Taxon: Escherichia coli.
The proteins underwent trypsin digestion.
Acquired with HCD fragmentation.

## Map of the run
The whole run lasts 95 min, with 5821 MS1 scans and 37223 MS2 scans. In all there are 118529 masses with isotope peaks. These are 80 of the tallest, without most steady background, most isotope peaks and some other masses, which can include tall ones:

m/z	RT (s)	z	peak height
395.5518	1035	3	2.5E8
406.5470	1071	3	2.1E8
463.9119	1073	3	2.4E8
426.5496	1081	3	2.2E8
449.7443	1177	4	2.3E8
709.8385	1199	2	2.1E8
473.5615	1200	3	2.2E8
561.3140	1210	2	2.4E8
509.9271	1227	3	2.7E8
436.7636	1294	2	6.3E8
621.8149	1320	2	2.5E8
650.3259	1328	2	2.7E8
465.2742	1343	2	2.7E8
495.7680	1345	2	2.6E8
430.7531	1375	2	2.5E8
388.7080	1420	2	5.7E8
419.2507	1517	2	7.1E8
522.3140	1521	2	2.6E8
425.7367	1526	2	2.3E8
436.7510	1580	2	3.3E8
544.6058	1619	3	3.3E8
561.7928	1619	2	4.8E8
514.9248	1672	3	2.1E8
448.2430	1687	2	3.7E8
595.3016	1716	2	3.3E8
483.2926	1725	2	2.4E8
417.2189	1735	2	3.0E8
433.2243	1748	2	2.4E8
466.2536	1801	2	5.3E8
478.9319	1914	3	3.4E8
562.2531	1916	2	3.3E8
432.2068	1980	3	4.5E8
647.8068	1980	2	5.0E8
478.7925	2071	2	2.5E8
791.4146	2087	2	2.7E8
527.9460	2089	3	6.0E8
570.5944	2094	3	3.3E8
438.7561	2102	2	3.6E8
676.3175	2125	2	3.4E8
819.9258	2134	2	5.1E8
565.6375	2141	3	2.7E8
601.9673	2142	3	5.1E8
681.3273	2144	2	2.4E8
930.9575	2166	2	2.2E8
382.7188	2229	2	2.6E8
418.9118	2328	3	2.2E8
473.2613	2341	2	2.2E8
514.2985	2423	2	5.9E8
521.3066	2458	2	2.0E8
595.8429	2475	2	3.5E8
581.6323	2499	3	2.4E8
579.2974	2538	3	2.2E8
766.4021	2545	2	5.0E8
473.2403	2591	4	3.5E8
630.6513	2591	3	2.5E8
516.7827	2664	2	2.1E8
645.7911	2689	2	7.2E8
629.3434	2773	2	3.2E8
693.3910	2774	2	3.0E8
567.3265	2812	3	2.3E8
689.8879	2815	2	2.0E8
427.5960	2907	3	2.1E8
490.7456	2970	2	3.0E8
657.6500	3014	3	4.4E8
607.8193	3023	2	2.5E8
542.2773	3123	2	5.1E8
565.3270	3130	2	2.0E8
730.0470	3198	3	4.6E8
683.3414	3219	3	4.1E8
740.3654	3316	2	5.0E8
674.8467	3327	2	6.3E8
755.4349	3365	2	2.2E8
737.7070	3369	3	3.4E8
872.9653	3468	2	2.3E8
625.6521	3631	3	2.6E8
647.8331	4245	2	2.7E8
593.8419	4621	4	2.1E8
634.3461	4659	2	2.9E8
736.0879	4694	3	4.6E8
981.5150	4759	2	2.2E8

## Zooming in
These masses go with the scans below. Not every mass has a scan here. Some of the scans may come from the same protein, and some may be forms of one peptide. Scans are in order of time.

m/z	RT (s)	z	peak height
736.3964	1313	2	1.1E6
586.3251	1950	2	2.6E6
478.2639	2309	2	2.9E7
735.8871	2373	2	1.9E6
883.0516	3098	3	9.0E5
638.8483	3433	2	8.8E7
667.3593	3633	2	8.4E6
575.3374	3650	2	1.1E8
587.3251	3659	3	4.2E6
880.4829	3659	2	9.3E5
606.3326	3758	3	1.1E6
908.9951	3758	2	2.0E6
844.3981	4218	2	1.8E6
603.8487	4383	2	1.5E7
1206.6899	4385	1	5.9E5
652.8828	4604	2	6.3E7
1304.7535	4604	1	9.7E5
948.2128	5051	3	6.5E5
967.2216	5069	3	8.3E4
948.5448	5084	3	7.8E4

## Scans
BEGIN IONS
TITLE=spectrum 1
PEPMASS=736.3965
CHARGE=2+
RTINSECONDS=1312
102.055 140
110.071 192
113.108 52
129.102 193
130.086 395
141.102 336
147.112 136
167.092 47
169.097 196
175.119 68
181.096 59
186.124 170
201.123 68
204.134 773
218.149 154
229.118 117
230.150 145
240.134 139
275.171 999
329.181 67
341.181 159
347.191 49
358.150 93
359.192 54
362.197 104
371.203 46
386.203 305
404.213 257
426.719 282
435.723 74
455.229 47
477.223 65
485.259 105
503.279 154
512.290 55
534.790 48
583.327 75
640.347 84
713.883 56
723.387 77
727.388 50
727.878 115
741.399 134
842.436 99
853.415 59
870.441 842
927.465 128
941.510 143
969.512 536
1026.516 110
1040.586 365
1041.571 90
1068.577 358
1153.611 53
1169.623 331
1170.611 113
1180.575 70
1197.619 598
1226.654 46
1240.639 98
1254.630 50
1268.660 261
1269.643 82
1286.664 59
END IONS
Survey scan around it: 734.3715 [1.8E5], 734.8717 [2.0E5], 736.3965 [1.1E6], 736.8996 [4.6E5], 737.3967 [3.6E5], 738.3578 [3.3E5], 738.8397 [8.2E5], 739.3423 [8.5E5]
Leading candidate: RIQNAGTEVVEAK[+57.0215] - 65% or RIQNAGTEVVE[+57.0215]AK - 10%
The doubt is over which residue is modified.
From: Malate dehydrogenase (mdh, P61891), if the peptide is right
Peak identities (first sequence): 102.055: imm. E, 186.124: y1-H2O, 201.123: internal EV-CO, 204.134: y1, 229.118: internal EV, 275.171: y2, 362.197: b7-H2O++, 371.203: b7++, 386.203: y3-H2O, 404.213: y3, 426.719: b8-H2O++, 435.723: b8++, 485.259: b9++, 503.279: y4, 512.290: b4, 534.790: b10++, 583.327: b5, 640.347: b6, 723.387: b7-H2O, 727.388: precursor-H2O++, 727.878: precursor-NH3++, 741.399: b7, 853.415: b8-NH3, 870.441: b8, 941.510: a9, 969.512: b9, 1040.586: a10, 1068.577: b10, 1169.623: a11, 1197.619: b11, 1268.660: b12

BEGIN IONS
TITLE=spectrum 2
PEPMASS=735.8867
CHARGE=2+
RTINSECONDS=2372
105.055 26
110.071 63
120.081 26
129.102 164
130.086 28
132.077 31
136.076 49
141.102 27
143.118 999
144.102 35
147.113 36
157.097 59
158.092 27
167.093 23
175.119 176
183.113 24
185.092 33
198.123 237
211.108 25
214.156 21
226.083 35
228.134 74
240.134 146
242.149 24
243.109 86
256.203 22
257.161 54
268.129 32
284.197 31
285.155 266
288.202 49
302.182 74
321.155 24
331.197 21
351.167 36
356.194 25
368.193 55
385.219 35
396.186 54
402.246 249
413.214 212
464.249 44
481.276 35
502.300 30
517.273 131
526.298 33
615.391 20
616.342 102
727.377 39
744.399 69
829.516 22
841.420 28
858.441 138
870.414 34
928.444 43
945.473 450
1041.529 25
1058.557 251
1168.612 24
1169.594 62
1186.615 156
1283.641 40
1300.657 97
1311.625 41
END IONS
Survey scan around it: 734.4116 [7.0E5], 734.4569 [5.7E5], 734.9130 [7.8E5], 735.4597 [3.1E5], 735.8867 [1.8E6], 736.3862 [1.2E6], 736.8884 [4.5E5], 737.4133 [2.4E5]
Leading candidate: [+57.0215]-LNQLSNQVDNLR - 75%
From: Protein HemX (hemX, P09127), if the peptide is right
Peak identities: 143.118: a1, 158.092: y1-NH3, 175.119: y1, 214.156: internal QL-CO, 228.134: internal QV, 242.149: internal QL, 243.109: internal NQ, 257.161: a2, 268.129: b2-NH3, 285.155: b2, 288.202: y2, 356.194: internal NQL, 385.219: a3, 396.186: b3-NH3, 402.246: y3, 413.214: b3, 517.273: y4, 526.298: b4, 616.342: y5, 727.377: b6, 744.399: y6, 841.420: y7-NH3, 858.441: y7, 928.444: y8-NH3, 945.473: y8, 1041.529: y9-NH3, 1058.557: y9, 1168.612: y10-H2O, 1169.594: y10-NH3, 1186.615: y10, 1283.641: y11-NH3, 1300.657: y11

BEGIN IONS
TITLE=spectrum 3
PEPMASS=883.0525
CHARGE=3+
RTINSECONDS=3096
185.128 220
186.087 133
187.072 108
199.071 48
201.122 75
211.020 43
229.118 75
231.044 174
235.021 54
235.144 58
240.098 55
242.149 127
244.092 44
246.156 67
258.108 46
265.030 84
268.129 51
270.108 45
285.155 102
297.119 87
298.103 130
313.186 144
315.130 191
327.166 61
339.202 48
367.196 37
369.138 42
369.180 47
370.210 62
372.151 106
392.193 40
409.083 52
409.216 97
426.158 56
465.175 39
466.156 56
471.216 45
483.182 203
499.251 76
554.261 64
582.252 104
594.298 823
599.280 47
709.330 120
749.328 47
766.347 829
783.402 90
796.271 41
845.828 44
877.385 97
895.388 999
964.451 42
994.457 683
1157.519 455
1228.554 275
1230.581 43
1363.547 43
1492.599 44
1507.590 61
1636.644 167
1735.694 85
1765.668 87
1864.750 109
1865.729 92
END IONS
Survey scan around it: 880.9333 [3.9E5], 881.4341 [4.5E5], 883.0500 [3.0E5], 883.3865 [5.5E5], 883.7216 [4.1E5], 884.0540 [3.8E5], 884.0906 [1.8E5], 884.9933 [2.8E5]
Leading candidate: ALQGEQGVVEC[+305.0682]AYVEGDGQYAR - 90%
From: Malate dehydrogenase (mdh, P61891)
Peak identities: 185.128: b2, 186.087: internal QG, 187.072: internal GE, 201.122: internal VE-CO, 229.118: internal VE, 240.098: internal EQ-H2O, 242.149: internal LQ, 246.156: y2, 258.108: internal EQ, 285.155: internal QGV, 297.119: internal QGE-H2O, 313.186: b3, 315.130: internal QGE, 370.210: b4, 372.151: internal GEQG, 392.193: y3-NH3, 409.216: y3, 499.251: b5, 594.298: y5, 709.330: y6, 749.328: y7-NH3, 766.347: y7, 783.402: b8, 895.388: y8, 994.457: y9, 1157.519: y10, 1228.554: y11, 1636.644: y12, 1765.668: y13, 1864.750: y14

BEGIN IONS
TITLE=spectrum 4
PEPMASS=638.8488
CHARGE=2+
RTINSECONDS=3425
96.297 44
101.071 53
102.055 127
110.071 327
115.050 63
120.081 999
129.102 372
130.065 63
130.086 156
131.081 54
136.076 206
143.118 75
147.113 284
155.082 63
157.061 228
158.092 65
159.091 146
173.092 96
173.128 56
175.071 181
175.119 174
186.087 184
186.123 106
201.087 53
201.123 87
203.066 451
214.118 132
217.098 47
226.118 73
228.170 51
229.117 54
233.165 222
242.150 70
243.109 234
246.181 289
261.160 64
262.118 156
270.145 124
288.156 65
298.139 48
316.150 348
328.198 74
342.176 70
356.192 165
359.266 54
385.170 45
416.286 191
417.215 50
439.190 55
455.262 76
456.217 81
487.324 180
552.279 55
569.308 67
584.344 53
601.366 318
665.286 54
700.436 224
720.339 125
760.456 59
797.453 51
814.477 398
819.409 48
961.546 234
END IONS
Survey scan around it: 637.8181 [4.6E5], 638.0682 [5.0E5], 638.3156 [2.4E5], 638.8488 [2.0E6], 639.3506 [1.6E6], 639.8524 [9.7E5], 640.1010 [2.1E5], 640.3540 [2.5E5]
Leading candidate: SDLFNVNAGIVK - 99%
From: Malate dehydrogenase (mdh, P61891)
Peak identities: 120.081: imm. F, 129.102: y1-H2O, 130.086: y1-NH3, 147.113: y1, 158.092: internal NA-CO, 175.071: a2, 186.087: internal NA, 186.123: internal NV-CO, 201.123: internal DL-CO, 203.066: b2, 214.118: internal NV, 228.170: y2-H2O, 229.117: internal DL, 233.165: internal LF-CO, 242.150: internal AGI, 243.109: internal NAG, 246.181: y2, 261.160: internal LF, 262.118: internal FN, 288.156: a3, 298.139: b3-H2O, 316.150: b3, 342.176: internal VNAG, 356.192: internal NAGI, 359.266: y3, 416.286: y4, 487.324: y5, 584.344: y6-NH3, 601.366: y6, 700.436: y7, 797.453: y8-NH3, 814.477: y8, 961.546: y9

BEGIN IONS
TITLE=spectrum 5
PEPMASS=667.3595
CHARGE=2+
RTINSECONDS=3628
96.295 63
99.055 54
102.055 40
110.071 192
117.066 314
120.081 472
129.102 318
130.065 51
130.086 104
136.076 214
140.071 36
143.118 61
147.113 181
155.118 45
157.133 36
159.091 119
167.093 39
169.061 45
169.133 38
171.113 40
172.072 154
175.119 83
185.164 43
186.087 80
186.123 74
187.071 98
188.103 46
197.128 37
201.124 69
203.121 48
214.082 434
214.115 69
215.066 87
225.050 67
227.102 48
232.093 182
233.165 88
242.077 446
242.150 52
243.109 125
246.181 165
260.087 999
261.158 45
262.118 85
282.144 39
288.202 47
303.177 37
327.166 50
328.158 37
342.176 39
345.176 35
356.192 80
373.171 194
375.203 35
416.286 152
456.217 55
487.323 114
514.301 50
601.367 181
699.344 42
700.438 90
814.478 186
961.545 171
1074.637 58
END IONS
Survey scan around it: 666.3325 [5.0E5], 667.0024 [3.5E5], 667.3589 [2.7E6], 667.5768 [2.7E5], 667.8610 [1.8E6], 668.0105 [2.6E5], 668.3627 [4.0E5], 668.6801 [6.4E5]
Against scan 4, this peptide measures about 57.02 Da heavier. The peaks in common include scan 4's y1, y2, y4, y5, y6, y7, y8 and y9. Shifted by that mass: scan 4's b2 to 260.087, b3 to 373.171.
Leading candidate: [+57.0215]-SDLFNVNAGIVK - 70%
From: Malate dehydrogenase (mdh, P61891), if the peptide is right
Peak identities: 117.066: a1, 120.081: imm. F, 129.102: y1-H2O, 130.086: y1-NH3, 143.118: internal GI-CO, 147.113: y1, 171.113: internal GI, 186.087: internal NA, 232.093: a2, 233.165: internal LF-CO, 242.077: b2-H2O, 242.150: internal AGI, 243.109: internal NAG, 246.181: y2, 260.087: b2, 261.158: internal LF, 262.118: internal FN, 342.176: internal VNAG, 345.176: a3, 356.192: internal NAGI, 373.171: b3, 375.203: internal LFN, 416.286: y4, 487.323: y5, 601.367: y6, 700.438: y7, 814.478: y8, 961.545: y9, 1074.637: y10

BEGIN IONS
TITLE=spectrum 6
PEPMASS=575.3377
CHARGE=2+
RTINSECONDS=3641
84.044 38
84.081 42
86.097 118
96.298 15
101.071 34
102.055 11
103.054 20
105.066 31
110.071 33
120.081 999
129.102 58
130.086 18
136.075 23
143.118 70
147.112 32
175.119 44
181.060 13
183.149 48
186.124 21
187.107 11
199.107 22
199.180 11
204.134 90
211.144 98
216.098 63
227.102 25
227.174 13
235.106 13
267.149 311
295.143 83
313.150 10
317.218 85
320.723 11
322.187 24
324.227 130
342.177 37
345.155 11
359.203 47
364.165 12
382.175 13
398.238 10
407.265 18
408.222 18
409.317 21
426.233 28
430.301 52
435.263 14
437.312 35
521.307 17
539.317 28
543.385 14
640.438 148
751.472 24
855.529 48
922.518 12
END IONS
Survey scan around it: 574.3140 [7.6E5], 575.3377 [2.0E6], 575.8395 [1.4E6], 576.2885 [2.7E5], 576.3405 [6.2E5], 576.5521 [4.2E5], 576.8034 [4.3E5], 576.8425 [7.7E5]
Leading candidate: FFSQPLLLGK - 99%
From: Malate dehydrogenase (mdh, P61891)
Peak identities: 84.044: imm. Q-NH3, 84.081: imm. K-NH3, 86.097: imm. L/I, 101.071: imm. Q, 120.081: imm. F, 129.102: y1-H2O, 130.086: y1-NH3, 147.112: y1, 183.149: internal PL-CO, 186.124: y2-H2O, 187.107: y2-NH3, 199.180: internal LL-CO, 204.134: y2, 211.144: internal PL, 216.098: internal SQ, 227.174: internal LL, 235.106: internal FS, 267.149: a2, 295.143: b2, 313.150: internal SQP, 317.218: y3, 320.723: y6++, 324.227: internal PLL, 364.165: b3-H2O, 382.175: b3, 426.233: internal SQPL, 430.301: y4, 437.312: internal PLLL, 543.385: y5, 640.438: y6, 751.472: y7-NH3, 855.529: y8

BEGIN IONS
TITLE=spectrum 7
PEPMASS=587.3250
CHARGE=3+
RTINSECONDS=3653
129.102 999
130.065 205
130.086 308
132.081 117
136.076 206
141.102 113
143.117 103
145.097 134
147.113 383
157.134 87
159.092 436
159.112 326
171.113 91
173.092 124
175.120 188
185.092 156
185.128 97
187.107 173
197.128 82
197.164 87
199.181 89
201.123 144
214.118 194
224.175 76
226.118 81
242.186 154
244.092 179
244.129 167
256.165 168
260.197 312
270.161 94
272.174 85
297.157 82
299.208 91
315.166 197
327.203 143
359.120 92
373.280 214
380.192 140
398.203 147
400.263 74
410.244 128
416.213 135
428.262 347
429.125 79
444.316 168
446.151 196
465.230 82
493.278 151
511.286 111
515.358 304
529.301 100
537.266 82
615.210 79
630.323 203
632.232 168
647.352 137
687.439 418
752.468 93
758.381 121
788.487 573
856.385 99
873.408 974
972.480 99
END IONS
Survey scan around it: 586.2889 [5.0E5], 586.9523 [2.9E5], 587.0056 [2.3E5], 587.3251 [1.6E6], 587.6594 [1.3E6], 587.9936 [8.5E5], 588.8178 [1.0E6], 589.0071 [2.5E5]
Leading candidate: KLWSDQDVTTAAALLK - 99%
From: Protein HemX (hemX, P09127)
Peak identities: 129.102: y1-H2O, 130.086: y1-NH3, 145.097: internal TA-CO, 147.113: y1, 157.134: internal AL-CO, 159.092: imm. W, 173.092: internal TA, 185.128: internal AL, 201.123: internal VT, 214.118: internal AAA, 224.175: b2-H2O, 226.118: internal TAA-H2O, 242.186: b2, 244.092: internal DQ, 244.129: internal TAA, 256.165: internal AAL, 260.197: y2, 315.166: internal TAAA, 327.203: internal AAAL, 359.120: internal DQD, 373.280: y3, 428.262: b3, 444.316: y4, 446.151: internal SDQD, 493.278: y10-NH3++, 515.358: y5, 537.266: b9++, 630.323: b5, 687.439: y7, 758.381: b6, 788.487: y8, 856.385: b7-NH3, 873.408: b7, 972.480: b8

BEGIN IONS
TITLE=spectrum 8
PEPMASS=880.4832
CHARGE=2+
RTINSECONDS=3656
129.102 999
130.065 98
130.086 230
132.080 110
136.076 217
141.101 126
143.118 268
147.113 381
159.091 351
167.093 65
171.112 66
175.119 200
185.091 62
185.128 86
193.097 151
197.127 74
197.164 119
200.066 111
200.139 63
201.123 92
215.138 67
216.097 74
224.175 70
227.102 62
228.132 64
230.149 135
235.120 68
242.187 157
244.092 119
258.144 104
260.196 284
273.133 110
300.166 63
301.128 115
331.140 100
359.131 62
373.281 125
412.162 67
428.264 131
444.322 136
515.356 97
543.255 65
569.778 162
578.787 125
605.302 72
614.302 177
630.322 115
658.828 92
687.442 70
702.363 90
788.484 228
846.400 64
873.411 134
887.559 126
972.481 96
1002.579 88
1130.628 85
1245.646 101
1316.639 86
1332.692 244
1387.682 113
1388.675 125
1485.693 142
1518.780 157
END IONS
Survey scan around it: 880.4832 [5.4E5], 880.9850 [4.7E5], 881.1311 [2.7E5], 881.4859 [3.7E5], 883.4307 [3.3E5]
Same neutral mass as scan 7, at another charge and at about the same time. Recurring here: scan 7's b8, y1, y2, y3, y4, y5, y7 and y8.
Leading candidate: KLWSDQDVTTAAALLK - 99%
From: Protein HemX (hemX, P09127)
Peak identities: 129.102: y1-H2O, 130.086: y1-NH3, 147.113: y1, 159.091: imm. W, 185.128: internal AL, 201.123: internal VT, 216.097: internal DQ-CO, 224.175: b2-H2O, 242.187: b2, 244.092: internal DQ, 260.196: y2, 373.281: y3, 428.264: b3, 444.322: y4, 515.356: y5, 578.787: b10-H2O++, 614.302: b11-H2O++, 630.322: b5, 658.828: b12++, 687.442: y7, 788.484: y8, 873.411: b7, 887.559: y9, 972.481: b8, 1002.579: y10, 1130.628: y11, 1245.646: y12, 1316.639: b12, 1332.692: y13, 1387.682: b13, 1388.675: b13 iso1, 1518.780: y14

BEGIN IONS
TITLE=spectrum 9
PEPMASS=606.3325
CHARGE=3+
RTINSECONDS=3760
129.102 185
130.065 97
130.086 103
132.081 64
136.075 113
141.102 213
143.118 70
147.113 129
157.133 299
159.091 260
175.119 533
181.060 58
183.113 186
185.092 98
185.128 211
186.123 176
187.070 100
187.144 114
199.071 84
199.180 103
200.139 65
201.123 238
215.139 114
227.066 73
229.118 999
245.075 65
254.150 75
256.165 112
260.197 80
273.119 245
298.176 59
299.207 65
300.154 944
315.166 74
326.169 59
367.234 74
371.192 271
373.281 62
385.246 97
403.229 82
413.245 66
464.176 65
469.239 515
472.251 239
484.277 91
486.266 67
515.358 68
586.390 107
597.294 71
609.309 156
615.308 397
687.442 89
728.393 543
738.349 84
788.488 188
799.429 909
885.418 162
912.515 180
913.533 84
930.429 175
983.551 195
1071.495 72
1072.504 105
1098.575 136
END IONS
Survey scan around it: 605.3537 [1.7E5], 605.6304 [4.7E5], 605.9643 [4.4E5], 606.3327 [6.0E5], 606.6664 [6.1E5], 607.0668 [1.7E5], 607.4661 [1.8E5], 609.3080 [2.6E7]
Relative to scan 7, the neutral mass is about 57.02 Da heavier. Recurring here: that scan's y1, y2, y3, y5, y7 and y8. Shifted by that mass: that scan's b2 to 299.207, b7 to 930.429.
Leading candidate: [+57.0215]-KLWSDQDVTTAAALLK - 65% or K[+57.0215]LWSDQDVTTAAALLK - 25%
The doubt is over which residue is modified.
From: Protein HemX (hemX, P09127)
Peak identities (first sequence): 129.102: y1-H2O, 130.086: y1-NH3, 141.102: b2-H2O++, 147.113: y1, 159.091: imm. W, 186.123: b1, 187.144: y3++, 260.197: y2, 299.207: b2, 373.281: y3, 515.358: y5, 586.390: y6, 687.442: y7, 788.488: y8, 930.429: b7

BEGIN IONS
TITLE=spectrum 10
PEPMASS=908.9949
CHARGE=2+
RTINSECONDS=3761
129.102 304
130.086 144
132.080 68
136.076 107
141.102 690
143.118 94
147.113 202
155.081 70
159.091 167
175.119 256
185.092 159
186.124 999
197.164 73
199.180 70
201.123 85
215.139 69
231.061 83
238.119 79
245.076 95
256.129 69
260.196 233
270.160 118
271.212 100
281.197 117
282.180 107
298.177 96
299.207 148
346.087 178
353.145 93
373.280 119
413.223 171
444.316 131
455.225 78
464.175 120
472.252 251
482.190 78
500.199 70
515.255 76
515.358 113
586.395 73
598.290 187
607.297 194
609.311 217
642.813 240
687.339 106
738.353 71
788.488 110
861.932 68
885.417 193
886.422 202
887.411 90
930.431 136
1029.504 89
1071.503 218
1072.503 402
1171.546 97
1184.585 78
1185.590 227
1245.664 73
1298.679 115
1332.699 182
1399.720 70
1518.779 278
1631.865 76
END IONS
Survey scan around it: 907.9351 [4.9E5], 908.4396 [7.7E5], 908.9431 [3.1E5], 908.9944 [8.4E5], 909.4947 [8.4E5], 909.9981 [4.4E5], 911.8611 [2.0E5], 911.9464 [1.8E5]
Against scan 7, this peptide measures about 57.02 Da heavier. The peaks in common include scan 7's y1, y2, y3, y4, y5 and y8. Shifted by that mass: scan 7's b2 to 299.207, b5 to 687.339, b7 to 930.431, b8 to 1029.504.
Leading candidate: [+57.0215]-KLWSDQDVTTAAALLK - 75% or K[+57.0215]LWSDQDVTTAAALLK - 15%
The doubt is over which residue is modified.
From: Protein HemX (hemX, P09127)
Peak identities (first sequence): 129.102: y1-H2O, 130.086: y1-NH3, 147.113: y1, 159.091: imm. W, 186.124: b1, 201.123: internal VT, 260.196: y2, 271.212: a2, 281.197: b2-H2O, 282.180: b2-NH3, 299.207: b2, 373.280: y3, 444.316: y4, 515.255: b8++, 515.358: y5, 586.395: y6, 607.297: b10-H2O++, 642.813: b11-H2O++, 687.339: b5, 788.488: y8, 930.431: b7, 1029.504: b8, 1245.664: y12, 1332.699: y13, 1518.779: y14, 1631.865: y15

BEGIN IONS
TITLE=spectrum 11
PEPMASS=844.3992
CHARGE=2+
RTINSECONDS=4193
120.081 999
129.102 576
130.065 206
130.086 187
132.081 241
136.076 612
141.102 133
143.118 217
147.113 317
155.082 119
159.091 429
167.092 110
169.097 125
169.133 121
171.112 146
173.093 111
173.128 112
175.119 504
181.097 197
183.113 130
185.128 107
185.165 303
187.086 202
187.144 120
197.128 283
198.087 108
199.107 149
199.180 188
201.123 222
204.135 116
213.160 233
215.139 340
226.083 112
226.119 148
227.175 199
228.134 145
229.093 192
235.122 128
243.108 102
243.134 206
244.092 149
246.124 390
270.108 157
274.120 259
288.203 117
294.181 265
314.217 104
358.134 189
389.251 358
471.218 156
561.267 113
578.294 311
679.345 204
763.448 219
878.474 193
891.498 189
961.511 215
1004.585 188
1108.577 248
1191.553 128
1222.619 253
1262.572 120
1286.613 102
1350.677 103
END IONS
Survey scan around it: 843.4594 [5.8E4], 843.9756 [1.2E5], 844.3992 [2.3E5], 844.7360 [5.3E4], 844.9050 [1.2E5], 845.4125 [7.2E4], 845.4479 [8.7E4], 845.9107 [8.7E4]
Leading candidate: SWQNFM[+15.9949]DNFITIR - 99%
From: Protein HemX (hemX, P09127)
Peak identities: 120.081: imm. F, 159.091: imm. W, 175.119: y1, 246.124: a2, 274.120: b2, 288.203: y2, 389.251: y3, 763.448: y6, 878.474: y7, 961.511: y8-CH4SO, 1108.577: y9-CH4SO, 1222.619: y10-CH4SO, 1286.613: y10, 1350.677: y11-CH4SO

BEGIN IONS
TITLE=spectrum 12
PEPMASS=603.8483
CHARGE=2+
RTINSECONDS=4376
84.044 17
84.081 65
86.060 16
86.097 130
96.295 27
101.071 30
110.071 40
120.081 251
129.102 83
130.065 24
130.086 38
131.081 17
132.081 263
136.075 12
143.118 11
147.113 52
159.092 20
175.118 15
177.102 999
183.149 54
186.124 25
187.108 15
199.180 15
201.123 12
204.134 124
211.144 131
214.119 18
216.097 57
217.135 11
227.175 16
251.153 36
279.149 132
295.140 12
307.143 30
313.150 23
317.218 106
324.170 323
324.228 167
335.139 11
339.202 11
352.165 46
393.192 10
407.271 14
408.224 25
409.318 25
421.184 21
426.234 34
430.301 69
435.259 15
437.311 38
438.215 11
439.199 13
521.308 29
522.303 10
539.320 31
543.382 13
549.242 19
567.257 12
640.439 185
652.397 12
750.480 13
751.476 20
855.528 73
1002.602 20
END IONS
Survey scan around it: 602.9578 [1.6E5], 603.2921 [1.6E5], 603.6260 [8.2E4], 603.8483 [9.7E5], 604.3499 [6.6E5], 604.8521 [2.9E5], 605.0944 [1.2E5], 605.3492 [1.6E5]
Relative to scan 6, the neutral mass is about 57.02 Da heavier. Shared peaks include scan 6's y1, y2, y3, y4, y5, y6 and y8. Moved by the same mass: that scan's b2 to 352.165, b3 to 439.199.
Leading candidate: [+57.0215]-FFSQPLLLGK - 90%
From: Malate dehydrogenase (mdh, P61891)
Peak identities: 84.044: imm. Q-NH3, 84.081: imm. K-NH3, 86.097: imm. L/I, 101.071: imm. Q, 120.081: imm. F, 129.102: y1-H2O, 130.086: y1-NH3, 147.113: y1, 177.102: a1, 183.149: internal PL-CO, 186.124: y2-H2O, 187.108: y2-NH3, 199.180: internal LL-CO, 204.134: y2, 211.144: internal PL, 216.097: internal SQ, 227.175: internal LL, 295.140: internal SQP-H2O, 313.150: internal SQP, 317.218: y3, 324.170: a2, 324.228: internal PLL, 339.202: internal QPL, 352.165: b2, 421.184: b3-H2O, 426.234: internal SQPL, 430.301: y4, 437.311: internal PLLL, 439.199: b3, 543.382: y5, 549.242: b4-H2O, 567.257: b4, 640.439: y6, 751.476: y7-NH3, 855.528: y8, 1002.602: y9

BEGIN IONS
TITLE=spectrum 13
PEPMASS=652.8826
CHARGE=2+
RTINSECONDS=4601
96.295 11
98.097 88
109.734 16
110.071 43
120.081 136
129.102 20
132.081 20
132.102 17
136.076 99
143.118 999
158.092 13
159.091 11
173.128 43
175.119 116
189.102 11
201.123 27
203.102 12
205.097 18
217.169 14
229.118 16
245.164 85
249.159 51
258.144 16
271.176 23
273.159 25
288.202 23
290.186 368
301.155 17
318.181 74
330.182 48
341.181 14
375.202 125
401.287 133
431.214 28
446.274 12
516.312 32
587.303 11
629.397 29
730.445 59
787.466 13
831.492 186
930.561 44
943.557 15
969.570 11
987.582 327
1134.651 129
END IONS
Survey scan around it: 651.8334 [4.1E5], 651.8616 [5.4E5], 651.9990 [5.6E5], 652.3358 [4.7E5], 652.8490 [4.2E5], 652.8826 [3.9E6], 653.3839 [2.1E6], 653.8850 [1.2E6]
Leading candidate: [+57.0215]-LFGVTTLDIIR - 85%
From: Malate dehydrogenase (mdh, P61891)
Peak identities: 120.081: imm. F, 143.118: a1, 158.092: y1-NH3, 173.128: internal VT-CO, 175.119: y1, 201.123: internal VT, 203.102: internal TT, 205.097: internal FG, 229.118: internal LD, 258.144: internal GVT, 271.176: y2-NH3, 288.202: y2, 290.186: a2, 318.181: b2, 375.202: b3, 401.287: y3, 431.214: internal TTLD, 516.312: y4, 629.397: y5, 730.445: y6, 831.492: y7, 930.561: y8, 969.570: y9-H2O, 987.582: y9, 1134.651: y10

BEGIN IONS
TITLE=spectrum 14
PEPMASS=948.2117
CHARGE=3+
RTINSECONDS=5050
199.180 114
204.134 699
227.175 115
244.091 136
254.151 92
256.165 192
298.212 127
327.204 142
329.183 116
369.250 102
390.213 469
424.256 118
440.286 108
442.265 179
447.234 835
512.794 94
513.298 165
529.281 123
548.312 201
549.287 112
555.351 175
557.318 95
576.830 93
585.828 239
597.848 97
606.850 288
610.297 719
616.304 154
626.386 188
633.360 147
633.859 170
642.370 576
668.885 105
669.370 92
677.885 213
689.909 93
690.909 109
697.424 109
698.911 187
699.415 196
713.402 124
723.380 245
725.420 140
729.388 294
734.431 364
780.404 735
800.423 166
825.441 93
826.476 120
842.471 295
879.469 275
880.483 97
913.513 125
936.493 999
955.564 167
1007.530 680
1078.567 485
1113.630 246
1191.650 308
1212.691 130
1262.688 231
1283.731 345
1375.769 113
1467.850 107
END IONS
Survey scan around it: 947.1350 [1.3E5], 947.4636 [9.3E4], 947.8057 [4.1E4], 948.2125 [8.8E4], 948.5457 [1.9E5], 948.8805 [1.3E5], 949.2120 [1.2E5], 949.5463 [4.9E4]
Leading candidate: SKNNTALILSAVAIAIALAAGVGLYGWGK - 99%
From: a variant or close relative of Protein HemX (hemX, P09127)
Peak identities: 199.180: internal LI-CO, 204.134: y2, 227.175: internal LI, 256.165: internal AIA, 298.212: internal ALI, 327.204: internal ALAA, 329.183: internal SAVA, 369.250: internal AIAI, 390.213: y3, 447.234: y4, 512.794: b10-H2O++, 548.312: b11-H2O++, 557.318: b11++, 597.848: b12-H2O++, 606.850: b12++, 610.297: y5, 616.304: b6, 633.360: b13-H2O++, 633.859: b13-NH3++, 642.370: b13++, 689.909: b14-H2O++, 698.911: b14++, 699.415: b14++ iso1, 723.380: y6, 725.420: b15-H2O++, 729.388: b7, 734.431: b15++, 780.404: y7, 825.441: b8-NH3, 842.471: b8, 879.469: y8, 936.493: y9, 955.564: b9, 1007.530: y10, 1078.567: y11, 1113.630: b11, 1191.650: y12, 1212.691: b12, 1262.688: y13, 1283.731: b13, 1375.769: y14, 1467.850: b15

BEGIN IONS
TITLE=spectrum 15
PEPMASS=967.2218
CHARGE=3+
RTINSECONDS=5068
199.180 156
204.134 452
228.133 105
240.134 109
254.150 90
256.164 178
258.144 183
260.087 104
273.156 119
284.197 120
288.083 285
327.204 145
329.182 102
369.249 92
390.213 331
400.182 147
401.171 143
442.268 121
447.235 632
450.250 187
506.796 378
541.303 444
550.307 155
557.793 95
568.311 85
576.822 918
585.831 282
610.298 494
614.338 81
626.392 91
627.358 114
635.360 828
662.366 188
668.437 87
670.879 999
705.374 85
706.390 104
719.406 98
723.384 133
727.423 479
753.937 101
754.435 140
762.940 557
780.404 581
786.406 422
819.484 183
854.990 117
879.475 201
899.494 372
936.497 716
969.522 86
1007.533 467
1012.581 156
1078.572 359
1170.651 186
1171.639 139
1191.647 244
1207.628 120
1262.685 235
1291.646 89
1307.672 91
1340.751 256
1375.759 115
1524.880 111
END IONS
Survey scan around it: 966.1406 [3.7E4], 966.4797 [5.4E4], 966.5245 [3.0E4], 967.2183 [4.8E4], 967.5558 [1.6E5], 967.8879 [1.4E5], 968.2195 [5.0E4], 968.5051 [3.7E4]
Leading candidate: SK[+57.0215]NNTALILSAVAIAIALAAGVGLYGWGK - 30% or [+57.0215]-SKNNTALILSAVAIAIALAAGVGLYGWGK - 25%
The doubt is over which residue is modified.
From: a variant or close relative of Protein HemX (hemX, P09127), if the peptide is right
Peak identities (first sequence): 204.134: y2, 228.133: internal AGV, 240.134: internal SAV-H2O, 256.164: internal AIA, 258.144: internal SAV, 273.156: b2, 284.197: internal VAI, 327.204: internal ALAA, 329.182: internal SAVA, 369.249: internal AIAI, 390.213: y3, 447.235: y4, 450.250: b8++, 506.796: b9++, 541.303: b10-H2O++, 550.307: b10++, 576.822: b11-H2O++, 585.831: b11++, 610.298: y5, 635.360: b12++, 662.366: b13-NH3++, 670.879: b13++, 723.384: y6, 727.423: b14++, 753.937: b15-H2O++, 754.435: b15-NH3++, 762.940: b15++, 780.404: y7, 786.406: b7, 819.484: b16++, 854.990: b17++, 879.475: y8, 899.494: b8, 936.497: y9, 1007.533: y10, 1012.581: b9, 1078.572: y11, 1170.651: b11, 1191.647: y12, 1262.685: y13, 1340.751: b13, 1375.759: y14, 1524.880: b15

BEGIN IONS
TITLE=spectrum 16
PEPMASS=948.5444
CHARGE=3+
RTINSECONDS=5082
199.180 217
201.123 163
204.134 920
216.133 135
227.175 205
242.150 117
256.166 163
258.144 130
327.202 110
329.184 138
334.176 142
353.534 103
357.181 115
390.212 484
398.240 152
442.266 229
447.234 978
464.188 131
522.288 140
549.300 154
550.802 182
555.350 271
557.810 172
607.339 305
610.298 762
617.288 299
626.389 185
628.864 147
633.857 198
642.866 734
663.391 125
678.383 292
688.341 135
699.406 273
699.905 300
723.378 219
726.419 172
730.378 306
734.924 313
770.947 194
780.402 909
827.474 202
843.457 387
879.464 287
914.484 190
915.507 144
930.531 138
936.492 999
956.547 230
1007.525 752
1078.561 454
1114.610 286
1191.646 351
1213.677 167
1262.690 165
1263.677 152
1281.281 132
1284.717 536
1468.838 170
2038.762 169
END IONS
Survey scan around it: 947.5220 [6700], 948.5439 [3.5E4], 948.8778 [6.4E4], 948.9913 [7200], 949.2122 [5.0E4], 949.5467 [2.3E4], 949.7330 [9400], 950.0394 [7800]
Leading candidate: SKNN[+0.9840]TALILSAVAIAIALAAGVGLYGWGK - 45% or SKN[+0.9840]NTALILSAVAIAIALAAGVGLYGWGK - 45%
The doubt is over which residue is modified.
From: a variant or close relative of Protein HemX (hemX, P09127)
Peak identities (first sequence): 199.180: internal LI-CO, 201.123: internal LS, 204.134: y2, 216.133: b2, 227.175: internal LI, 242.150: internal AVA, 256.166: internal AIA, 258.144: internal SAV, 327.202: internal ALAA, 329.184: internal SAVA, 334.176: internal GLY, 357.181: b7-NH3++, 390.212: y3, 447.234: y4, 522.288: b10++, 549.300: b11-NH3++, 557.810: b11++, 607.339: b12++, 610.298: y5, 617.288: b6, 633.857: b13-H2O++, 642.866: b13++, 699.406: b14++, 699.905: b14++ iso1, 723.378: y6, 726.419: b15-NH3++, 730.378: b7, 734.924: b15++, 780.402: y7, 843.457: b8, 879.464: y8, 936.492: y9, 956.547: b9, 1007.525: y10, 1078.561: y11, 1114.610: b11, 1191.646: y12, 1213.677: b12, 1262.690: y13, 1284.717: b13, 1468.838: b15

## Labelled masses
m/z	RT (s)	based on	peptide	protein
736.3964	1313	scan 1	RIQNAGTEVVEAK[+57.0215] (uncertain)	mdh, if the peptide is right
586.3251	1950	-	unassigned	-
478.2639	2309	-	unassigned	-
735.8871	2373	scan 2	[+57.0215]-LNQLSNQVDNLR (uncertain)	hemX, if the peptide is right
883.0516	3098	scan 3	ALQGEQGVVEC[+305.0682]AYVEGDGQYAR	mdh
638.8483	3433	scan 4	SDLFNVNAGIVK	mdh
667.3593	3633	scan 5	[+57.0215]-SDLFNVNAGIVK (uncertain)	mdh, if the peptide is right
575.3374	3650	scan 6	FFSQPLLLGK	mdh
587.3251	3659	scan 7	KLWSDQDVTTAAALLK	hemX
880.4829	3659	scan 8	KLWSDQDVTTAAALLK	hemX
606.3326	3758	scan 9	[+57.0215]-KLWSDQDVTTAAALLK (site uncertain)	hemX
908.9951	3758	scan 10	[+57.0215]-KLWSDQDVTTAAALLK (site uncertain)	hemX
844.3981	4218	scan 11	SWQNFM[+15.9949]DNFITIR	hemX
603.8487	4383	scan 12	[+57.0215]-FFSQPLLLGK	mdh
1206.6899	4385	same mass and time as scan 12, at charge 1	[+57.0215]-FFSQPLLLGK	mdh
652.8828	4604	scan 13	[+57.0215]-LFGVTTLDIIR	mdh
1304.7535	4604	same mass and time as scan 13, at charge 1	[+57.0215]-LFGVTTLDIIR	mdh
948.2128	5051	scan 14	SKNNTALILSAVAIAIALAAGVGLYGWGK	a variant or close relative of hemX
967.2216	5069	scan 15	SK[+57.0215]NNTALILSAVAIAIALAAGVGLYGWGK (only a guess)	a variant or close relative of hemX, if the peptide is right
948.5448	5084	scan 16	SKNN[+0.9840]TALILSAVAIAIALAAGVGLYGWGK (site uncertain)	a variant or close relative of hemX

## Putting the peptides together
- Scans 3, 4, 6, 12 and 13: 4 peptides of Malate dehydrogenase (mdh, P61891). These scans cover residues 88-99, 143-153 and 241-272 of its 312 residues. Scans 1 and 5 may belong here too.
- Scans 7, 8, 9, 10, 11, 14 and 16: 3 peptides of Protein HemX (hemX, P09127) or of its close relatives. Scans 2 and 15 may belong here too.